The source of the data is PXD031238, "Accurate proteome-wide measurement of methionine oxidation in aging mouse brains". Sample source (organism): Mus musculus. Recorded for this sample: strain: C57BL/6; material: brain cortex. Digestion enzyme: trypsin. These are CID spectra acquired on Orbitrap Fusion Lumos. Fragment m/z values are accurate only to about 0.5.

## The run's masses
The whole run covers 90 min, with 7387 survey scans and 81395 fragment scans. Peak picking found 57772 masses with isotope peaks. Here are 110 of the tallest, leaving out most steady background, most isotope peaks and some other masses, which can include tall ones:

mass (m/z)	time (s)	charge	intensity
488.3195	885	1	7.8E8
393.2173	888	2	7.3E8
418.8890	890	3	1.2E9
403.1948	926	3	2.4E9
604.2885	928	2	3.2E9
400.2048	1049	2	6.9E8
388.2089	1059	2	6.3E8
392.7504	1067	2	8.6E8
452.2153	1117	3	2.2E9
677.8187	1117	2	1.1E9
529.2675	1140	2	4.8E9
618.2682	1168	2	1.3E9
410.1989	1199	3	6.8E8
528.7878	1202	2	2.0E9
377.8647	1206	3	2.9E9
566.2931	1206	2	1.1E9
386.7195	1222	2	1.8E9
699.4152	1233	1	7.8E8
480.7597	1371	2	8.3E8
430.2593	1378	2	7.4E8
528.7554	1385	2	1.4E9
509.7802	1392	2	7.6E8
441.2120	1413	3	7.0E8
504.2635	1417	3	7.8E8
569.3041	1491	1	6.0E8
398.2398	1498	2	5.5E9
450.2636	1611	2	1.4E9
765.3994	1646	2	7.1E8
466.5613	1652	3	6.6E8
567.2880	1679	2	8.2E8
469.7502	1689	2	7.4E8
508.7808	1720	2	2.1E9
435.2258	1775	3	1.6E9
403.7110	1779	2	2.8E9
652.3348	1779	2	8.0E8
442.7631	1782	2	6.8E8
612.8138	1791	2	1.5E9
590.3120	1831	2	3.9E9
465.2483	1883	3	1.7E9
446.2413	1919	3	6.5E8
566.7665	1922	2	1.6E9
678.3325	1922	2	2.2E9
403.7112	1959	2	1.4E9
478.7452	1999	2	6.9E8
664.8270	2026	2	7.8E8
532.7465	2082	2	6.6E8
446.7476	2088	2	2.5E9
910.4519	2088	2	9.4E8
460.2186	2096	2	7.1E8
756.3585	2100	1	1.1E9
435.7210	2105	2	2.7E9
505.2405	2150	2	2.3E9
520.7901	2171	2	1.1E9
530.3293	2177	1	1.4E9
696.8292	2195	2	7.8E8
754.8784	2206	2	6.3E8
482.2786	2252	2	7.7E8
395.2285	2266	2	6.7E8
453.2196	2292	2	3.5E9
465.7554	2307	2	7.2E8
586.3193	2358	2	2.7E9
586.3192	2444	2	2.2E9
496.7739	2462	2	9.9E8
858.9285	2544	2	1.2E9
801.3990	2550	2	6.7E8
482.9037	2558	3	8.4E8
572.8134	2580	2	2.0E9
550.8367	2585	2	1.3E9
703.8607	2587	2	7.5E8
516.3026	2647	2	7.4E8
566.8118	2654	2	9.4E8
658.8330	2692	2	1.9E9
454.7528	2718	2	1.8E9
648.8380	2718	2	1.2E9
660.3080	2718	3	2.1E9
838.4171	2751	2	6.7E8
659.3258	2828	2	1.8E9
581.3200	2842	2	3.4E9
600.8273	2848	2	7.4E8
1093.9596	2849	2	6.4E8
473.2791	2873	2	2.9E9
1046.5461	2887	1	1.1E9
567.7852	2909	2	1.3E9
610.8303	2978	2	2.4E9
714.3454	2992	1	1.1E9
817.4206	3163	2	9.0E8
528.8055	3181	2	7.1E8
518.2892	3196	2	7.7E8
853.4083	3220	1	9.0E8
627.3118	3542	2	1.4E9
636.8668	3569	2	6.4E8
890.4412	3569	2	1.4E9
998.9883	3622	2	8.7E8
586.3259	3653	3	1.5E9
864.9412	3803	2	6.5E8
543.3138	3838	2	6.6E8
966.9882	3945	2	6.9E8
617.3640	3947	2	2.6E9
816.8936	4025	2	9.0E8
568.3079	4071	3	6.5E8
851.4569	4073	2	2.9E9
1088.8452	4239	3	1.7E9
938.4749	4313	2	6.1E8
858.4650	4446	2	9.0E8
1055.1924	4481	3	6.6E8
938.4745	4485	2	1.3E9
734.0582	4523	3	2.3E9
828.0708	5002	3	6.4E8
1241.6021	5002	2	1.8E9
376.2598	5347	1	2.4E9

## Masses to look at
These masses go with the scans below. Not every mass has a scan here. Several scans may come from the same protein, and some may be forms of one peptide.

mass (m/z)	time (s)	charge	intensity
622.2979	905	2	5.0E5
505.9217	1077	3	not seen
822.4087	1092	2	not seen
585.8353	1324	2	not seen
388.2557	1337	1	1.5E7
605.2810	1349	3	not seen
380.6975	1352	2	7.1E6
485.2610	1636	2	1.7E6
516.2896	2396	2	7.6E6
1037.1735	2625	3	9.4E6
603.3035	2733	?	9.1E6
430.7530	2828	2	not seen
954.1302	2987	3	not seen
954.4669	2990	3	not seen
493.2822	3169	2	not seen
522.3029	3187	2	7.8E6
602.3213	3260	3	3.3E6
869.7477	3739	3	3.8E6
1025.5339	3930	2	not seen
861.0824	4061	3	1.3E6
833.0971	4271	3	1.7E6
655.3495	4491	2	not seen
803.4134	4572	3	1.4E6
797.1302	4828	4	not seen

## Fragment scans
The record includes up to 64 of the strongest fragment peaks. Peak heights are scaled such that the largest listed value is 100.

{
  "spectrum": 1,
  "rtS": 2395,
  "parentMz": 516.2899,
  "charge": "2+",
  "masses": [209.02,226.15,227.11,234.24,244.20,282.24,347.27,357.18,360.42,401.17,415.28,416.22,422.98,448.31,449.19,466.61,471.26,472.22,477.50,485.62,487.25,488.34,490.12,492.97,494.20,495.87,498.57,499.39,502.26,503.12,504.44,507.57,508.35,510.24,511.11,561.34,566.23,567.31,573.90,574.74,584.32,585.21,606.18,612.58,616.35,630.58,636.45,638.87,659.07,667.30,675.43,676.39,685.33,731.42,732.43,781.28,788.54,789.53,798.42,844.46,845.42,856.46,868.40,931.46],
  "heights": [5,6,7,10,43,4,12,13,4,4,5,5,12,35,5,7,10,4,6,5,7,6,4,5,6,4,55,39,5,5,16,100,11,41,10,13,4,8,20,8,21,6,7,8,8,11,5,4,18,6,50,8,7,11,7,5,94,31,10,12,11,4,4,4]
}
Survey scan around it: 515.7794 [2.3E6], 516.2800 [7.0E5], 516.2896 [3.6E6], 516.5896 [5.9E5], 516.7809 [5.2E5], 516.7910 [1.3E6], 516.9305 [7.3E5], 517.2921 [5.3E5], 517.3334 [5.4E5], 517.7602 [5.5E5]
Ranked matches:
1) DQLNITLSK (confidence 0.99)
Interpreted peaks: y2 234.24; y3 347.27; y4 448.31; y5 561.34; y6 675.43; y7 788.54; b2 244.20; b3 357.18; b4 471.26; b5 584.32; b6 685.33; b7 798.42; b2-H2O 226.15; b2-NH3 227.11; b5-H2O 566.23; b5-NH3 567.31; b6-H2O 667.30; b8-NH3 868.40; precursor-H2O^2+ 507.57; y4 isotope 449.19; b4 isotope 472.22; b5 isotope 585.21; y6 isotope 676.39; y7 isotope 789.53

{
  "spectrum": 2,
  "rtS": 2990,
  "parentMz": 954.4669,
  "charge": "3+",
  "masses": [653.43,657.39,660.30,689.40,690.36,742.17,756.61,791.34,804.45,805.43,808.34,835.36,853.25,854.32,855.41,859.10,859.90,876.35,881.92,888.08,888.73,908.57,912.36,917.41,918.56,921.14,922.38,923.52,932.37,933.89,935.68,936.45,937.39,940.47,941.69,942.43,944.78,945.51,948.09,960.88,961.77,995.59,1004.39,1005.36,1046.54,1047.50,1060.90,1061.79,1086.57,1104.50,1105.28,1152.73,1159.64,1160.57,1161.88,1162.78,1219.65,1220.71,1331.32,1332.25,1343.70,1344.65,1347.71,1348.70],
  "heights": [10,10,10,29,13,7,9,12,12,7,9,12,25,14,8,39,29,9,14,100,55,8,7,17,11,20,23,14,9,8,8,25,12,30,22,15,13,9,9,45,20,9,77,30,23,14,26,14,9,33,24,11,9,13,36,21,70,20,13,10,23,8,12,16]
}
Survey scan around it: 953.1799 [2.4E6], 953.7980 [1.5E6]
Ranked matches:
1) VVSHDDSLSPSSSTLSTLELDAAEKDR isolated at M+2 (confidence 0.99)
Interpreted peaks: y6 689.40; y7 804.45; y8 917.41; y9 1046.54; y10 1159.64; y12 1347.71; y18^2+ 960.88; y19^2+ 1004.39; y21^2+ 1104.50; y22^2+ 1161.88; y24^3+ 859.10; y25^2+ 1331.32; y25^3+ 888.08; b9 940.47; precursor-H2O^3+ 948.09; y6 isotope 690.36; y7 isotope 805.43; y8 isotope 918.56; y9 isotope 1047.50

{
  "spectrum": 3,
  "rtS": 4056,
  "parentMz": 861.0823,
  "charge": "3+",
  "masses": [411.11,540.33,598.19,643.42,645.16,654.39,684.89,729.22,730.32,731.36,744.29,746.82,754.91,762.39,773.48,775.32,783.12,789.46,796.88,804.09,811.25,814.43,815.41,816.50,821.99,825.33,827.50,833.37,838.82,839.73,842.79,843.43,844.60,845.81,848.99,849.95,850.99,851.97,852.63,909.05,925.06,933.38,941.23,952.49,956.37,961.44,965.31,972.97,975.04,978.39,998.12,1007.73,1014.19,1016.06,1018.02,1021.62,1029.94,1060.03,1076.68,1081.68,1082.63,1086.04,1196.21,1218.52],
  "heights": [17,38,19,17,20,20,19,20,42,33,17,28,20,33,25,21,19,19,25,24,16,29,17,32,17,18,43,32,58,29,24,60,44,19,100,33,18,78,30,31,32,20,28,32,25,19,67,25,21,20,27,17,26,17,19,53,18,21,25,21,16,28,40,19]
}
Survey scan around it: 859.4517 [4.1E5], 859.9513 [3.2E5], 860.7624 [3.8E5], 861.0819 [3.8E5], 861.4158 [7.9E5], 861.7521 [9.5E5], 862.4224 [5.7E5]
Ranked matches:
1) QWNLTSPSEETLNEGEILEYTK (confidence 0.90)
Interpreted peaks: y4 540.33; y8 952.49; y9 1081.68; b5 643.42; b6 730.32; b7 827.50; b17^2+ 965.31; b18^2+ 1021.62; b19^2+ 1086.04; y3 or b3-H2O 411.11; y9 isotope 1082.63

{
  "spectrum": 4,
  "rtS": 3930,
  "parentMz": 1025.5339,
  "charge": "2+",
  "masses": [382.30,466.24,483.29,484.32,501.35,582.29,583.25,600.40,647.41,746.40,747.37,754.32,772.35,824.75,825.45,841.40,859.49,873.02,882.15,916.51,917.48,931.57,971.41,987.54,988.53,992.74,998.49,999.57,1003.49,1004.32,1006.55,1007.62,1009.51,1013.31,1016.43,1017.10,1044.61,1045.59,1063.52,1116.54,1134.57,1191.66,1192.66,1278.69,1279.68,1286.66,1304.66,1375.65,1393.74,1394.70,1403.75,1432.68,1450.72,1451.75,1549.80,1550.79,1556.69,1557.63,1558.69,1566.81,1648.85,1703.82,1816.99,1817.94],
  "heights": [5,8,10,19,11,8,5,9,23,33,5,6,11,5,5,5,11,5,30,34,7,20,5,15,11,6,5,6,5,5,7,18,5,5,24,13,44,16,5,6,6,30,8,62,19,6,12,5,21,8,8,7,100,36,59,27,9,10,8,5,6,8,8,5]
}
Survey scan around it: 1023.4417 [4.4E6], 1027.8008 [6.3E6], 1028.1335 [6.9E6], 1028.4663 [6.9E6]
Ranked matches:
1) TSVNVVGDSFGAGIVYHLSK (confidence 0.99)
Interpreted peaks: y4 484.32; y5 647.41; y6 746.40; y8 916.51; y9 987.54; y10 1044.61; y11 1191.66; y12 1278.69; y13 1393.74; y14 1450.72; y15 1549.80; y16 1648.85; y17^2+ 882.15; y18^2+ 931.57; b5 501.35; b6 600.40; b8 772.35; b10 1006.55; b11 1063.52; b12 1134.57; b14 1304.66; b15 1403.75; b16 1566.81; b17 1703.82; b18 1816.99; y4-H2O 466.24; y14-H2O 1432.68; y17-H2O^2+ 873.02; b5-H2O 483.29; b6-H2O 582.29; b8-H2O 754.32; b9-H2O 841.40; b12-H2O 1116.54; b14-H2O 1286.66; y7 or b9 859.49; precursor-H2O^2+ 1016.43; y6 isotope 747.37; y8 isotope 917.48; y10 isotope 1045.59; y11 isotope 1192.66; y12 isotope 1279.68; y13 isotope 1394.70; y14 isotope 1451.75; y15 isotope 1550.79; b18 isotope 1817.94

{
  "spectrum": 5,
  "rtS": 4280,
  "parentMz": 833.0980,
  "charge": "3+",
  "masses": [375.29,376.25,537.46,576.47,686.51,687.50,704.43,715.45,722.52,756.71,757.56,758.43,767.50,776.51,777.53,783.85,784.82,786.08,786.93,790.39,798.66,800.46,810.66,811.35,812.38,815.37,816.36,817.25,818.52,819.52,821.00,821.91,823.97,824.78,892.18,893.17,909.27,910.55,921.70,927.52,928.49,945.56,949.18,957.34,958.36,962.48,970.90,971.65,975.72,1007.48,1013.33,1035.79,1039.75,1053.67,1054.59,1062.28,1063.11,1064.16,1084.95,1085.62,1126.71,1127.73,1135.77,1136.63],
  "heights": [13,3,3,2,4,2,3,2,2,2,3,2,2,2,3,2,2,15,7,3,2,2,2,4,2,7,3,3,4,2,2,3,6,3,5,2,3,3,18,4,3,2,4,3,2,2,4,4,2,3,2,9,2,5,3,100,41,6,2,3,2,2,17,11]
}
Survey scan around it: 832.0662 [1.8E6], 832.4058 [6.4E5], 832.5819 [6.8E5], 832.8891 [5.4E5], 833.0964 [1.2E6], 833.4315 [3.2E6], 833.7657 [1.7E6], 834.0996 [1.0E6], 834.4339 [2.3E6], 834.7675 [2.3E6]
Ranked matches:
1) NLFPENLVQAC(+47.98)FQQIQTVTKK (confidence 0.85)
2) other (confidence 0.15)
Interpreted peaks: y5 576.47; y6 704.43; y13^2+ 786.08; y15^2+ 892.18; y16^2+ 949.18; y18^2+ 1062.28; y19^2+ 1135.77; b3 375.29; b6 715.45

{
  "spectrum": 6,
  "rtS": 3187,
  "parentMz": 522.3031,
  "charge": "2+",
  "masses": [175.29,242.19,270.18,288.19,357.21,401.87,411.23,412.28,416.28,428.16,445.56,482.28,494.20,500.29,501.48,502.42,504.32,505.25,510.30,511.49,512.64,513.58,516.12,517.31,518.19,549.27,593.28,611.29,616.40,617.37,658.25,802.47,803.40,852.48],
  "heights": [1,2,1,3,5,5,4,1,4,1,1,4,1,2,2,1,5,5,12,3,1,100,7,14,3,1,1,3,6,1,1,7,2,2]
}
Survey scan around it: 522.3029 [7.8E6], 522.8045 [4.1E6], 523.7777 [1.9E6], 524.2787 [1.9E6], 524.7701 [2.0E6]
Ranked matches:
1) QLWVTQLR (confidence 0.99)
Interpreted peaks: y2 288.19; y3 416.28; y4 517.31; y5 616.40; y6 802.47; y6^2+ 401.87; b2 242.19; y4-NH3 500.29; b3-NH3 411.23; b4-NH3 510.30; b5-NH3 611.29; precursor-H2O^2+ 513.58; b3-NH3 isotope 412.28; b4-NH3 isotope 511.49; y4 isotope 518.19; y5 isotope 617.37; y6 isotope 803.40

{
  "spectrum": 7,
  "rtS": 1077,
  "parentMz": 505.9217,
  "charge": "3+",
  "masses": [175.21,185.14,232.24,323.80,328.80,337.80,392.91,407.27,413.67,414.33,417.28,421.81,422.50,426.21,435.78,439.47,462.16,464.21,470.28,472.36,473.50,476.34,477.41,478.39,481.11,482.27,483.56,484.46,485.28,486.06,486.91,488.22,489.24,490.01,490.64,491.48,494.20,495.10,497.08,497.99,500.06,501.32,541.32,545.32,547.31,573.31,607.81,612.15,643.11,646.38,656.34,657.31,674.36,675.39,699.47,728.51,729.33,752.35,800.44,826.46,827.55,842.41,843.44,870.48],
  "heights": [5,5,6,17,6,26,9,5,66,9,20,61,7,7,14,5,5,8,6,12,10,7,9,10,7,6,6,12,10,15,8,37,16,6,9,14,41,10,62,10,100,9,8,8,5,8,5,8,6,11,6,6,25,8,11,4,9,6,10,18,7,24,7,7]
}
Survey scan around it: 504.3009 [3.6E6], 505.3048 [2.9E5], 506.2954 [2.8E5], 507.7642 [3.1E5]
Ranked matches:
1) QSASQATPVTQGQGR (confidence 0.99)
Interpreted peaks: y1 175.21; y2 232.24; y4 417.28; y5 545.32; y6 646.38; y6^2+ 323.80; y8 842.41; y8^2+ 421.81; y9^2+ 472.36; b6 573.31; b7 674.36; b7^2+ 337.80; b9 870.48; b9^2+ 435.78; b7-H2O 656.34; b10-H2O^2+ 477.41; b11-H2O^2+ 541.32; precursor-H2O^3+ 500.06; b7 isotope 675.39; y8 isotope 843.44

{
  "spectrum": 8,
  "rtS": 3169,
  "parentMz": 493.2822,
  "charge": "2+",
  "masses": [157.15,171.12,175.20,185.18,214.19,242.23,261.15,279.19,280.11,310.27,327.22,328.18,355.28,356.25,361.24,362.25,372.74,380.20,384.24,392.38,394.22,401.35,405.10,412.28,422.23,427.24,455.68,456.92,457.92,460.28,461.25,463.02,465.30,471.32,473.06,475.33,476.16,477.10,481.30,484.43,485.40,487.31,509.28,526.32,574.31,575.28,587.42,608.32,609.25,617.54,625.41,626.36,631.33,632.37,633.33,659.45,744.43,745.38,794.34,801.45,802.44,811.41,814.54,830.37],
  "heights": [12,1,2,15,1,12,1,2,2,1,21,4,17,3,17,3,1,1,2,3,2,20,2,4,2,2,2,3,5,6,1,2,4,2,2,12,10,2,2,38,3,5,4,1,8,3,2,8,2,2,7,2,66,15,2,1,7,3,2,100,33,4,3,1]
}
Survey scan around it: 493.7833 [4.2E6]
Ranked matches:
1) AIGLGNVWR (confidence 0.99)
Interpreted peaks: y1 175.20; y2 361.24; y3 460.28; y4 574.31; y5 631.33; y6 744.43; y7 801.45; y7^2+ 401.35; y8^2+ 457.92; b2 185.18; b3 242.23; b4 355.28; b5 412.28; b6 526.32; b7 625.41; b8 811.41; b5-H2O 394.22; b6-NH3 509.28; b7-NH3 608.32; a4 327.22; a5 384.24; a2 or y1-H2O 157.15; precursor-H2O^2+ 484.43; b4 isotope 356.25; y2 isotope 362.25; y3 isotope 461.25; y4 isotope 575.28; b7-NH3 isotope 609.25; b7 isotope 626.36; y5 isotope 632.37; y6 isotope 745.38; y7 isotope 802.44

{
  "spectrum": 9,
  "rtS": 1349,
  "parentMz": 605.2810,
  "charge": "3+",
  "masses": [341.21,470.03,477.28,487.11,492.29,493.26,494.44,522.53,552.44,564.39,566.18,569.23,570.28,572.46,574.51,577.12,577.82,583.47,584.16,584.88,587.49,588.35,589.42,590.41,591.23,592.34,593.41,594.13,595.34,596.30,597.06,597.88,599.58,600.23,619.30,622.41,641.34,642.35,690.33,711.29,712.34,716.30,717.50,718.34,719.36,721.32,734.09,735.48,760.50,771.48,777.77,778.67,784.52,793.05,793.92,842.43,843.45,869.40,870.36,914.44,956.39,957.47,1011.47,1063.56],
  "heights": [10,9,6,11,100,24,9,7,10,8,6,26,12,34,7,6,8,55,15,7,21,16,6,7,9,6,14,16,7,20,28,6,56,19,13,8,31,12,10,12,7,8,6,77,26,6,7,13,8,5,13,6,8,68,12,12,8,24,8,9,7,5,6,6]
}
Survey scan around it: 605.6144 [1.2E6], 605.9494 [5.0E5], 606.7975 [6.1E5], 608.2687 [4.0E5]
Ranked matches: not identified

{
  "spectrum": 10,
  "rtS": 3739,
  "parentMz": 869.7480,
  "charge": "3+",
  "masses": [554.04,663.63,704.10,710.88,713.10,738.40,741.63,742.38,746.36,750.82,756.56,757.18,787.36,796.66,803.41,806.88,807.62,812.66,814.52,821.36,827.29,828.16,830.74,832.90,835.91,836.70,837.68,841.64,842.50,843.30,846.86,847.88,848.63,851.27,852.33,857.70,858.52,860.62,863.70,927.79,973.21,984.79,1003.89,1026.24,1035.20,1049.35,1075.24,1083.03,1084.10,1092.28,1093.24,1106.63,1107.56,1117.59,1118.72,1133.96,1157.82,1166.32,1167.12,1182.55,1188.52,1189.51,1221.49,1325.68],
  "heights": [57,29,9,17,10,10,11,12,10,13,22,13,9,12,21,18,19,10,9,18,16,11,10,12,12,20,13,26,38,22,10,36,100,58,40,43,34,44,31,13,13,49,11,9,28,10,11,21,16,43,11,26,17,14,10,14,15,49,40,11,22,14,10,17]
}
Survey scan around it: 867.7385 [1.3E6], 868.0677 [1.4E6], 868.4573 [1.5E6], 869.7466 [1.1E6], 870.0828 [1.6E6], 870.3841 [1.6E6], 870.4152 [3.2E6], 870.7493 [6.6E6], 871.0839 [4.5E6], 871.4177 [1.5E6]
Ranked matches: none found

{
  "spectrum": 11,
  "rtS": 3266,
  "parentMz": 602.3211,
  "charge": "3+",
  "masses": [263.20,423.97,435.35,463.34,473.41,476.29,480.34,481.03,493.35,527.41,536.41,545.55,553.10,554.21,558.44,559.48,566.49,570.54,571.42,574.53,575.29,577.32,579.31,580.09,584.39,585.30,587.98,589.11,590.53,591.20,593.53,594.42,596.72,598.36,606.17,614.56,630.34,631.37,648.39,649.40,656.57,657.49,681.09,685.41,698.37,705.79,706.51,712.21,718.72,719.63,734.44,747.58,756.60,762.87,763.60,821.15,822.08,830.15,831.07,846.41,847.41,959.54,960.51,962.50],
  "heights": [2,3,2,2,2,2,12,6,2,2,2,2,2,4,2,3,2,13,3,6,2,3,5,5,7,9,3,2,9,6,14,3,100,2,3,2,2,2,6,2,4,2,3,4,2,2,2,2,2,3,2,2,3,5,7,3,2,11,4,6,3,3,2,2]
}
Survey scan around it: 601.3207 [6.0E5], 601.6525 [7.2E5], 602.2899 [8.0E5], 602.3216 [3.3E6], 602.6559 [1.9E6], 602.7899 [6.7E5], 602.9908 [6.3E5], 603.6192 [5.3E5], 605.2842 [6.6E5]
Ranked matches:
1) M(+15.99)LNVTAPTPQQLQAFK isolated at M+2 (confidence 0.55)
2) other (confidence 0.45)
Interpreted peaks: y8 959.54; y8^2+ 480.34; y10^2+ 579.31; y4-NH3 476.29; y10-H2O^2+ 570.54; b11-H2O^2+ 590.53; y8 isotope 960.51

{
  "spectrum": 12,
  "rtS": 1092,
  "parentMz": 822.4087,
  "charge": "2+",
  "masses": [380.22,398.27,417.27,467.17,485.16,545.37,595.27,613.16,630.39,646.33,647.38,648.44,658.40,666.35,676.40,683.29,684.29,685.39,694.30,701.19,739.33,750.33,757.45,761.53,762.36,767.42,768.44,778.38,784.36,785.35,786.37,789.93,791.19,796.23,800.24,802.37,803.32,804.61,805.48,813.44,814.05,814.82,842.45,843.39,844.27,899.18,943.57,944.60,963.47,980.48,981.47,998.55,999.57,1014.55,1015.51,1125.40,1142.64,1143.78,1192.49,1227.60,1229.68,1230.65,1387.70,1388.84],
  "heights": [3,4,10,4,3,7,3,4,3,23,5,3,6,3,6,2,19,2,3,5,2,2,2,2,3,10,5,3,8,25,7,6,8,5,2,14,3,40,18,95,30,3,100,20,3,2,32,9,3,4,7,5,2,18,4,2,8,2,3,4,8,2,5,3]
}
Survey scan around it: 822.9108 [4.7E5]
Compared with scan 7, this peptide measures about 128.06 Da heavier. Recurring here: that scan's y4, y5, y6 and y8. Moved by the same mass: scan 7's b7 to 802.37 (b8 here), b9 to 998.55 (b10 here).
Ranked matches:
1) QQSASQATPVTQGQGR (confidence 0.99)
Interpreted peaks: y4 417.27; y5 545.37; y6 646.33; y8 842.45; y9 943.57; y10 1014.55; y11 1142.64; y12 1229.68; y14 1387.70; b6 630.39; b8 802.37; b10 998.55; b12 1227.60; b4-NH3 398.27; b5-NH3 485.16; b7-H2O 683.29; b7-NH3 684.29; b8-H2O 784.36; b8-NH3 785.35; b10-H2O 980.48; b10-NH3 981.47; precursor-H2O^2+ 813.44; y6 isotope 647.38; b7-NH3 isotope 685.39; b8-NH3 isotope 786.37; b8 isotope 803.32; y8 isotope 843.39; y9 isotope 944.60; b10 isotope 999.57; y10 isotope 1015.51; y11 isotope 1143.78; y12 isotope 1230.65; y14 isotope 1388.84

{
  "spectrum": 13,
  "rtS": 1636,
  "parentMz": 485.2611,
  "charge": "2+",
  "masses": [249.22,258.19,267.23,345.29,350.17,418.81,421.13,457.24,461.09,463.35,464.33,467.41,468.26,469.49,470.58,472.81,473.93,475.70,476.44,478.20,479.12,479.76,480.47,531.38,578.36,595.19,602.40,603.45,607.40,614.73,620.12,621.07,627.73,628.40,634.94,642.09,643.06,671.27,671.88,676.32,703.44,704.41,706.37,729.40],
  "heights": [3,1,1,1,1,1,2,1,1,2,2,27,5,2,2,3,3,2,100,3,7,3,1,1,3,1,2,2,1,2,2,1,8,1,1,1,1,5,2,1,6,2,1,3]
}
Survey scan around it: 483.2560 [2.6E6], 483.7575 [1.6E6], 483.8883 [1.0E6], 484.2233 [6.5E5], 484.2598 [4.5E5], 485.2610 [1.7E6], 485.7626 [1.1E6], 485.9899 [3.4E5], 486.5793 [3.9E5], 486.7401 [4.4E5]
Ranked matches:
1) EHTAWVVK (confidence 0.99)
Interpreted peaks: y6 703.44; b2-H2O 249.22; precursor-H2O^2+ 476.44; y6 isotope 704.41

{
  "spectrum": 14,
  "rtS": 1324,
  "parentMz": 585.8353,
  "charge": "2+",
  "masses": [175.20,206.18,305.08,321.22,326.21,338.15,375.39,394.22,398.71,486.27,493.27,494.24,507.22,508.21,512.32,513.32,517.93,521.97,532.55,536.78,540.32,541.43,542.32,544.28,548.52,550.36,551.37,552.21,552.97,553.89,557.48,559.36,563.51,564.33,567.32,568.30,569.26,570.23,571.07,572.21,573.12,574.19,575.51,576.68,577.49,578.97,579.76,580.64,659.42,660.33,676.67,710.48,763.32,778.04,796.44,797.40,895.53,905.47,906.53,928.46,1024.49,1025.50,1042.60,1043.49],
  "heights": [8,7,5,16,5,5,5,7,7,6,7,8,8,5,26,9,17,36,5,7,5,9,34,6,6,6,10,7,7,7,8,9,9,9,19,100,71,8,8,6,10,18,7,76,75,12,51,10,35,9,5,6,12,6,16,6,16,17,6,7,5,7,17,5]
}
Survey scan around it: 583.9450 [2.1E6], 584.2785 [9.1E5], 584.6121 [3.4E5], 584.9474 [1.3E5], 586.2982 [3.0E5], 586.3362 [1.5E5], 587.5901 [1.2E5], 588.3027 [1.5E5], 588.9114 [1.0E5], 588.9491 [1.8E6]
Ranked matches:
1) KFVHPTLSNK (confidence 0.99)
Interpreted peaks: y6 659.42; y7 796.44; y7^2+ 398.71; y8 895.53; y9 1042.60; y9^2+ 521.97; b3 375.39; b4 512.32; b6 710.48; y5-H2O 544.28; y6-H2O^2+ 321.22; y9-NH3 1025.50; b4-H2O 494.24; precursor-H2O^2+ 576.68; b4 isotope 513.32; y6 isotope 660.33; y7 isotope 797.40; y9 isotope 1043.49

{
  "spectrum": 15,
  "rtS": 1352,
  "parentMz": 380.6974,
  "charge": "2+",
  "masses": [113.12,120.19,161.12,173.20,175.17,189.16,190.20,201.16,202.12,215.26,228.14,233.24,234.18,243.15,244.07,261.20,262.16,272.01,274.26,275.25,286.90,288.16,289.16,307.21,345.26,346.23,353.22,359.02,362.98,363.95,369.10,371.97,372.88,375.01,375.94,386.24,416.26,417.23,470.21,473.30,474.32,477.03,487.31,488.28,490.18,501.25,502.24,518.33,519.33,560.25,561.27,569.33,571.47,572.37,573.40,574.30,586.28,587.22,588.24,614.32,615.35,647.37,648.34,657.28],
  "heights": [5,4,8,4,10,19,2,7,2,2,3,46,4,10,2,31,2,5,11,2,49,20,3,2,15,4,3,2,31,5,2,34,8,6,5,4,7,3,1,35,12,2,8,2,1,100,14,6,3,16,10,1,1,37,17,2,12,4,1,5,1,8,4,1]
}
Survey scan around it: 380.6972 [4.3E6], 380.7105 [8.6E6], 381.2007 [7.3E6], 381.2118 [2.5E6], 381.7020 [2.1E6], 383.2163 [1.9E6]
Ranked matches:
1) MRGSGPR (confidence 0.40)
2) ATDQAVR (confidence 0.05)
3) other (confidence 0.55)
Interpreted peaks, assuming the first: y1 175.17; y4 416.26; y5 473.30; b2 288.16; b3 345.26; b6 586.28; precursor-H2O^2+ 371.97; y5 isotope 474.32; b6 isotope 587.22

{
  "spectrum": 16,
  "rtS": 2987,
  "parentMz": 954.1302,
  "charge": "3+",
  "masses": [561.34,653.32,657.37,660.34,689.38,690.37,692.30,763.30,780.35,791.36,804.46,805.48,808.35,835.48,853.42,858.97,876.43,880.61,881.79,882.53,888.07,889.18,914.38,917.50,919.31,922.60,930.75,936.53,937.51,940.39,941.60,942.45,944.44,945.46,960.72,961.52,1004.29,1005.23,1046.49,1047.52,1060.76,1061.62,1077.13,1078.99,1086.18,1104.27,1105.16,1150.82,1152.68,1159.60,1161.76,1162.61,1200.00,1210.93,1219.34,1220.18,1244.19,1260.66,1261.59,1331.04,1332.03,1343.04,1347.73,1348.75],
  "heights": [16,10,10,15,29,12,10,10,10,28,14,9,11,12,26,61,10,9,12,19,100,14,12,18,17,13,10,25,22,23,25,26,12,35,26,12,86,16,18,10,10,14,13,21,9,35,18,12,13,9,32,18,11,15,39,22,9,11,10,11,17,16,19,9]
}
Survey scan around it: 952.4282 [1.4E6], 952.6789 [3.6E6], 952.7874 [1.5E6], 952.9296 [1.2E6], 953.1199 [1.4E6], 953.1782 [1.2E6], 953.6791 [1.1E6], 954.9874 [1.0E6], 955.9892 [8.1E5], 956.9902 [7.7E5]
Ranked matches:
1) VVSHDDSLSPSSSTLSTLELDAAEKDR isolated at M+1 (confidence 0.99)
Interpreted peaks: y6 689.38; y7 804.46; y8 917.50; y9 1046.49; y10 1159.60; y11 1260.66; y12 1347.73; y18^2+ 960.72; y19^2+ 1004.29; y20^2+ 1060.76; y21^2+ 1104.27; y22^2+ 1161.76; y23^2+ 1219.34; y24^3+ 858.97; y25^3+ 888.07; b6 653.32; b8 853.42; b9 940.39; b21^2+ 1086.18; y6 isotope 690.37; y9 isotope 1047.52; y11 isotope 1261.59; y12 isotope 1348.75

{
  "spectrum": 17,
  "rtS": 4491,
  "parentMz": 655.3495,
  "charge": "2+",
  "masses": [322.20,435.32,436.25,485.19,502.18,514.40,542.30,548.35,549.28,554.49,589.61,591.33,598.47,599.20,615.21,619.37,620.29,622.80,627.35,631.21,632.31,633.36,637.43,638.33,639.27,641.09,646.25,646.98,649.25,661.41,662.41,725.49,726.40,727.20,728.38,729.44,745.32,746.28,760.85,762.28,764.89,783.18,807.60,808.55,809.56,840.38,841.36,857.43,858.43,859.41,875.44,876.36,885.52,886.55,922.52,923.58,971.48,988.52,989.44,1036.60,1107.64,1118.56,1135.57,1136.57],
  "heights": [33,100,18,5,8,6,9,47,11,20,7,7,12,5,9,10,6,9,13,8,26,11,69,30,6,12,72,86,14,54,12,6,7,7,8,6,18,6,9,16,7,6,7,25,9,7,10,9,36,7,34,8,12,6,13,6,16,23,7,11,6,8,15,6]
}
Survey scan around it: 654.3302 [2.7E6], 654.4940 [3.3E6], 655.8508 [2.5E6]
Ranked matches:
1) SDANNFLILFR (confidence 0.99)
Interpreted peaks: y2 322.20; y3 435.32; y4 548.35; y5 661.41; y6 808.55; y7 922.52; y8 1036.60; y9 1107.64; y9^2+ 554.49; b5 502.18; b6 649.25; b7 762.28; b8 875.44; b9 988.52; b10 1135.57; b5-NH3 485.19; b6-H2O 631.21; b6-NH3 632.31; b7-NH3 745.32; b8-H2O 857.43; b8-NH3 858.43; b9-NH3 971.48; b10-NH3 1118.56; precursor-H2O^2+ 646.25; y3 isotope 436.25; y4 isotope 549.28; b6-NH3 isotope 633.36; y5 isotope 662.41; b7-NH3 isotope 746.28; y6 isotope 809.56; b8-NH3 isotope 859.41; b8 isotope 876.36; y7 isotope 923.58; b9 isotope 989.44; b10 isotope 1136.57

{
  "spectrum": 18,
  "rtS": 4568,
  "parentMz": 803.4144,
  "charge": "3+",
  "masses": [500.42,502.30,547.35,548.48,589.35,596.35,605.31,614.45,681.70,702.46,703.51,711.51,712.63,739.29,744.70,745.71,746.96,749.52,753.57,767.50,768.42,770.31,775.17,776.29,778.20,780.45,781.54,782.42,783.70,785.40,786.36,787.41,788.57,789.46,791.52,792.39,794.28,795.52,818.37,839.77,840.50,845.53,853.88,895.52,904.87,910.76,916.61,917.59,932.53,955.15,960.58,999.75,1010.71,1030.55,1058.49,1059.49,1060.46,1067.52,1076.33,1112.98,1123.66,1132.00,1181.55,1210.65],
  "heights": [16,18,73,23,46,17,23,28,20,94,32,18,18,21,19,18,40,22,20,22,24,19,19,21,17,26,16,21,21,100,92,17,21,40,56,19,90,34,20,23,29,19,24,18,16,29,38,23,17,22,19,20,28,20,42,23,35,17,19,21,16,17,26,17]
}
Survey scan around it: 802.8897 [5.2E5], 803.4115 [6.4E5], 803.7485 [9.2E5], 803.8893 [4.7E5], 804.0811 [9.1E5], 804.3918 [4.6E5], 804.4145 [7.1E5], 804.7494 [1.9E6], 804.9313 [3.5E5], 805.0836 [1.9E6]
Ranked matches:
1) EKIETELRDIC(+47.98)NDVLSLLEK (confidence 0.90)
Interpreted peaks: y4 502.30; y5 589.35; y6 702.46; y8 916.61; y9 1030.55; y10 1181.55; y13^2+ 783.70; y16^2+ 955.15; y18^2+ 1076.33; b10^2+ 614.45; b12^2+ 746.96; b14^2+ 853.88; b15^2+ 910.76; b4 or b8^2+ 500.42; b17^2+ or y17-H2O^2+ 1010.71; y6 isotope 703.51; y8 isotope 917.59

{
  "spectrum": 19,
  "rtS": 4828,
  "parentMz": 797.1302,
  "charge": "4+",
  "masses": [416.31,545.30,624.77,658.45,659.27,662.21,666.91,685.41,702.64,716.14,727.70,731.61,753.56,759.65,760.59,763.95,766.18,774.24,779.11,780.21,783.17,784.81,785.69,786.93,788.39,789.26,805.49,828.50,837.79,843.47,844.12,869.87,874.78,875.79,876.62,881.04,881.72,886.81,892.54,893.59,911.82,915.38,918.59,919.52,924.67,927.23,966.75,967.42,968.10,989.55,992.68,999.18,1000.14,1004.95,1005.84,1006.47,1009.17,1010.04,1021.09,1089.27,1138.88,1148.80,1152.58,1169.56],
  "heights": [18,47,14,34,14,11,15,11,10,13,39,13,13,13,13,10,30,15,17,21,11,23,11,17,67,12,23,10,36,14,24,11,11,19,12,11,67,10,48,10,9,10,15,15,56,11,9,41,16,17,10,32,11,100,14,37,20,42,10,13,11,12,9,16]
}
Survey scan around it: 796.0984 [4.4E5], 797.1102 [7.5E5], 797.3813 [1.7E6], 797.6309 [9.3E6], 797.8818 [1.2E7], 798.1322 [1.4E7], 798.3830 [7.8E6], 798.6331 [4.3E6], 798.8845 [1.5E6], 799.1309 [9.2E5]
Ranked matches:
1) GNKPDFHLAM(+15.99)PTEQAESFYNSFLEQLR (confidence 0.99)
Interpreted peaks: y3 416.31; y4 545.30; y5 658.45; y6 805.49; y7 892.54; y8 1006.47; y9 1169.56; b18^2+ 1009.17; y8-NH3 989.55; y9-NH3 1152.58; b19^3+ or b13^2+ 727.70; y7 isotope 893.59

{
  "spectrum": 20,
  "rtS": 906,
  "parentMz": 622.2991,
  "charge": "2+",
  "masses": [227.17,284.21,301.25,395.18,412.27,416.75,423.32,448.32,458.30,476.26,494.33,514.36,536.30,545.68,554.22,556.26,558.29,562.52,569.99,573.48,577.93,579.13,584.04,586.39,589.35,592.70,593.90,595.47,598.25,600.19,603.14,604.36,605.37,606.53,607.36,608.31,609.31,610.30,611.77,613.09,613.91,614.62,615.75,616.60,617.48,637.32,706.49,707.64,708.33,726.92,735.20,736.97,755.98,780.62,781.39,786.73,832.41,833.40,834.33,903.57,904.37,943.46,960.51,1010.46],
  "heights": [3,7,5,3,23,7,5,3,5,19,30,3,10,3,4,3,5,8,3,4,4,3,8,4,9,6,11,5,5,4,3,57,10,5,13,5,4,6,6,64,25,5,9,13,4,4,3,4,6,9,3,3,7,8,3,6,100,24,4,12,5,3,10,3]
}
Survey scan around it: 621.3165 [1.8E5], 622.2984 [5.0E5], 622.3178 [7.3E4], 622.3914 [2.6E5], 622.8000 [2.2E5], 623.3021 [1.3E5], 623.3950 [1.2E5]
Ranked matches:
1) GPEQPQAGSSASK (confidence 0.99)
Interpreted peaks: y6 536.30; y7 607.36; y9 832.41; y9^2+ 416.75; y10 960.51; y12^2+ 593.90; b3 284.21; b4 412.27; b6 637.32; b7 708.33; b11 1010.46; y7-H2O 589.35; y10-NH3 943.46; b4-NH3 395.18; precursor-H2O^2+ 613.09; y7 isotope 608.31; y9 isotope 833.40

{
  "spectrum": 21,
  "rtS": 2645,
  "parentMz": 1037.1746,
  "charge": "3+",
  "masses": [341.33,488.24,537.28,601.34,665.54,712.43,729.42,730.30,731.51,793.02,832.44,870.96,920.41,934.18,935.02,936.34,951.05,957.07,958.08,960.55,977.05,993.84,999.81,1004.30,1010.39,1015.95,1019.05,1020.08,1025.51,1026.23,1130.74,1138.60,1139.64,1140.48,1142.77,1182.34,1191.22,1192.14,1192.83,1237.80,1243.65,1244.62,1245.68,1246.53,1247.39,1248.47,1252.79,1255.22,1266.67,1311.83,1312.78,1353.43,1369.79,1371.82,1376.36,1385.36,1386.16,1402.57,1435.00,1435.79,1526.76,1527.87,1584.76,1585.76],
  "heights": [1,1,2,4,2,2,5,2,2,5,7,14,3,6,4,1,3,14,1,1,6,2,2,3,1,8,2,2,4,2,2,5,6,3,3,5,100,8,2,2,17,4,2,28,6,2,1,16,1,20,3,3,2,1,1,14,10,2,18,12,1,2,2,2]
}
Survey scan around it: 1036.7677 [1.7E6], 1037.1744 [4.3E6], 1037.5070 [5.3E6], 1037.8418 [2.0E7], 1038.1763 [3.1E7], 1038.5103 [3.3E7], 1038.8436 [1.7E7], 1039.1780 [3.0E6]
Ranked matches:
1) LQVM(+15.99)IQPSEDIVRPEN(+0.98)GPEQPQAGSSASK (confidence 0.90)
Interpreted peaks: y9 832.44; y13 1243.65; y16 1584.76; y16^2+ 793.02; y17^2+ 870.96; y18^2+ 920.41; y19^2+ 977.05; y22^2+ 1142.77; y23^2+ 1191.22; y24^2+ 1255.22; y25^2+ 1311.83; y26^2+ 1385.36; y27^2+ 1435.00; y27^3+ 957.07; y28^3+ 999.81; b5 601.34; b6 729.42; b12 1369.79; b16^2+ 934.18; y24-H2O^2+ or y24-NH3^2+ 1246.53; b6 isotope 730.30; y13 isotope 1244.62; y16 isotope 1585.76

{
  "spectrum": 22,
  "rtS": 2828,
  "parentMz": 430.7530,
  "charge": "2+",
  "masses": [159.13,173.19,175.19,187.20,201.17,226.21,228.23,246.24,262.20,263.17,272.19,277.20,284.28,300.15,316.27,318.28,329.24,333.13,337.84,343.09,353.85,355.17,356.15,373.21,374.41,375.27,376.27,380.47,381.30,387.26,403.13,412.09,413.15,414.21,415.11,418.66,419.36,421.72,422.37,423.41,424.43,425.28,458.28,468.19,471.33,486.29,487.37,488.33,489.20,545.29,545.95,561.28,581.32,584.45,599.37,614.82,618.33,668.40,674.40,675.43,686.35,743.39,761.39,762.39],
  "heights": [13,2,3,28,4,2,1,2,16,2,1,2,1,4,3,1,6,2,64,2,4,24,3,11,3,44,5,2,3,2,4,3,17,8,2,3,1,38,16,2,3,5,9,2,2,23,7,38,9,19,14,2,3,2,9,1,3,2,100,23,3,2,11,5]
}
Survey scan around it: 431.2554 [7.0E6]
Ranked matches:
1) VSWIISR (confidence 0.99)
Interpreted peaks: y1 175.19; y2 262.20; y3 375.27; y4 488.33; y5 674.40; y5^2+ 337.84; y6 761.39; y6^2+ 381.30; b2 187.20; b3 373.21; b4 486.29; b5 599.37; b6 686.35; b3-H2O 355.17; b5-H2O 581.32; a4 458.28; precursor-H2O^2+ 421.72; b3 isotope 374.41; y3 isotope 376.27; b4 isotope 487.37; y4 isotope 489.20; y5 isotope 675.43; y6 isotope 762.39

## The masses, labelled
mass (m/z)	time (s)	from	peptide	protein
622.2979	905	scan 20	GPEQPQAGSSASK	Slc6a1
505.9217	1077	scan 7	QSASQATPVTQGQGR	Syn1
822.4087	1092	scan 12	QQSASQATPVTQGQGR	Syn1
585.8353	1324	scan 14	KFVHPTLSNK	Reep2
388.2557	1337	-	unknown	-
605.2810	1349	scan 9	unknown	-
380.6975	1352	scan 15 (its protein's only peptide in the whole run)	MRGSGPR (only a guess)	Epha5, if the peptide is right (rests on one peptide)
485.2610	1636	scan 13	EHTAWVVK	Rptor
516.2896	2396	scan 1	DQLNITLSK	Vps13a
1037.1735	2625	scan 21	LQVM(+15.99)IQPSEDIVRPEN(+0.98)GPEQPQAGSSASK	Slc6a1
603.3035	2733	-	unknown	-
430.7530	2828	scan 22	VSWIISR	Reep2 (or a close relative)
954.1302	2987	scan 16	VVSHDDSLSPSSSTLSTLELDAAEKDR isolated at M+1	Mrtfb
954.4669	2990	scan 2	VVSHDDSLSPSSSTLSTLELDAAEKDR isolated at M+2	Mrtfb
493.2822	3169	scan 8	AIGLGNVWR	Slc6a1
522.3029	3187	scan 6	QLWVTQLR	Osbpl10
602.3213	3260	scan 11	M(+15.99)LNVTAPTPQQLQAFK isolated at M+2 (uncertain)	Braf, if the peptide is right
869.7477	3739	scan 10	unknown	-
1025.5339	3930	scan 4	TSVNVVGDSFGAGIVYHLSK	Slc1a2
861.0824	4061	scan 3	QWNLTSPSEETLNEGEILEYTK	Camsap2
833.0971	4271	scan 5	NLFPENLVQAC(+47.98)FQQIQTVTKK	Slc1a2
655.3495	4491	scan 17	SDANNFLILFR	Camsap2
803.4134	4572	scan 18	EKIETELRDIC(+47.98)NDVLSLLEK	Ywhaz
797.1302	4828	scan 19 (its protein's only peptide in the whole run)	GNKPDFHLAM(+15.99)PTEQAESFYNSFLEQLR	Dtd1 (rests on one peptide)

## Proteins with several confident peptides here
- Scans 3 and 17: 2 peptides of Calmodulin-regulated spectrin-associated protein 2 (Camsap2, Q8C1B1). These scans cover residues 846-867 and 1365-1375 of its 1461 residues.
- Scans 4 and 5: 2 peptides of Excitatory amino acid transporter 2 (Slc1a2, P43006). These scans cover residues 174-194 and 478-497 of its 572 residues.
- Scans 7 and 12: 2 peptides of Synapsin-1 (Syn1, O88935). These scans cover residues 516-531 of its 706 residues.
- Scans 8, 20 and 21: 3 peptides of Sodium- and chloride-dependent GABA transporter 1 (Slc6a1, P31648). These scans cover residues 61-69 and 567-595 of its 599 residues.
- Scans 14 and 22: 2 peptides of Receptor expression-enhancing protein 2 (Reep2, Q8VCD6). These scans cover residues 2-8 and 90-99 of its 254 residues. 1 of the peptides could also come from a close relative.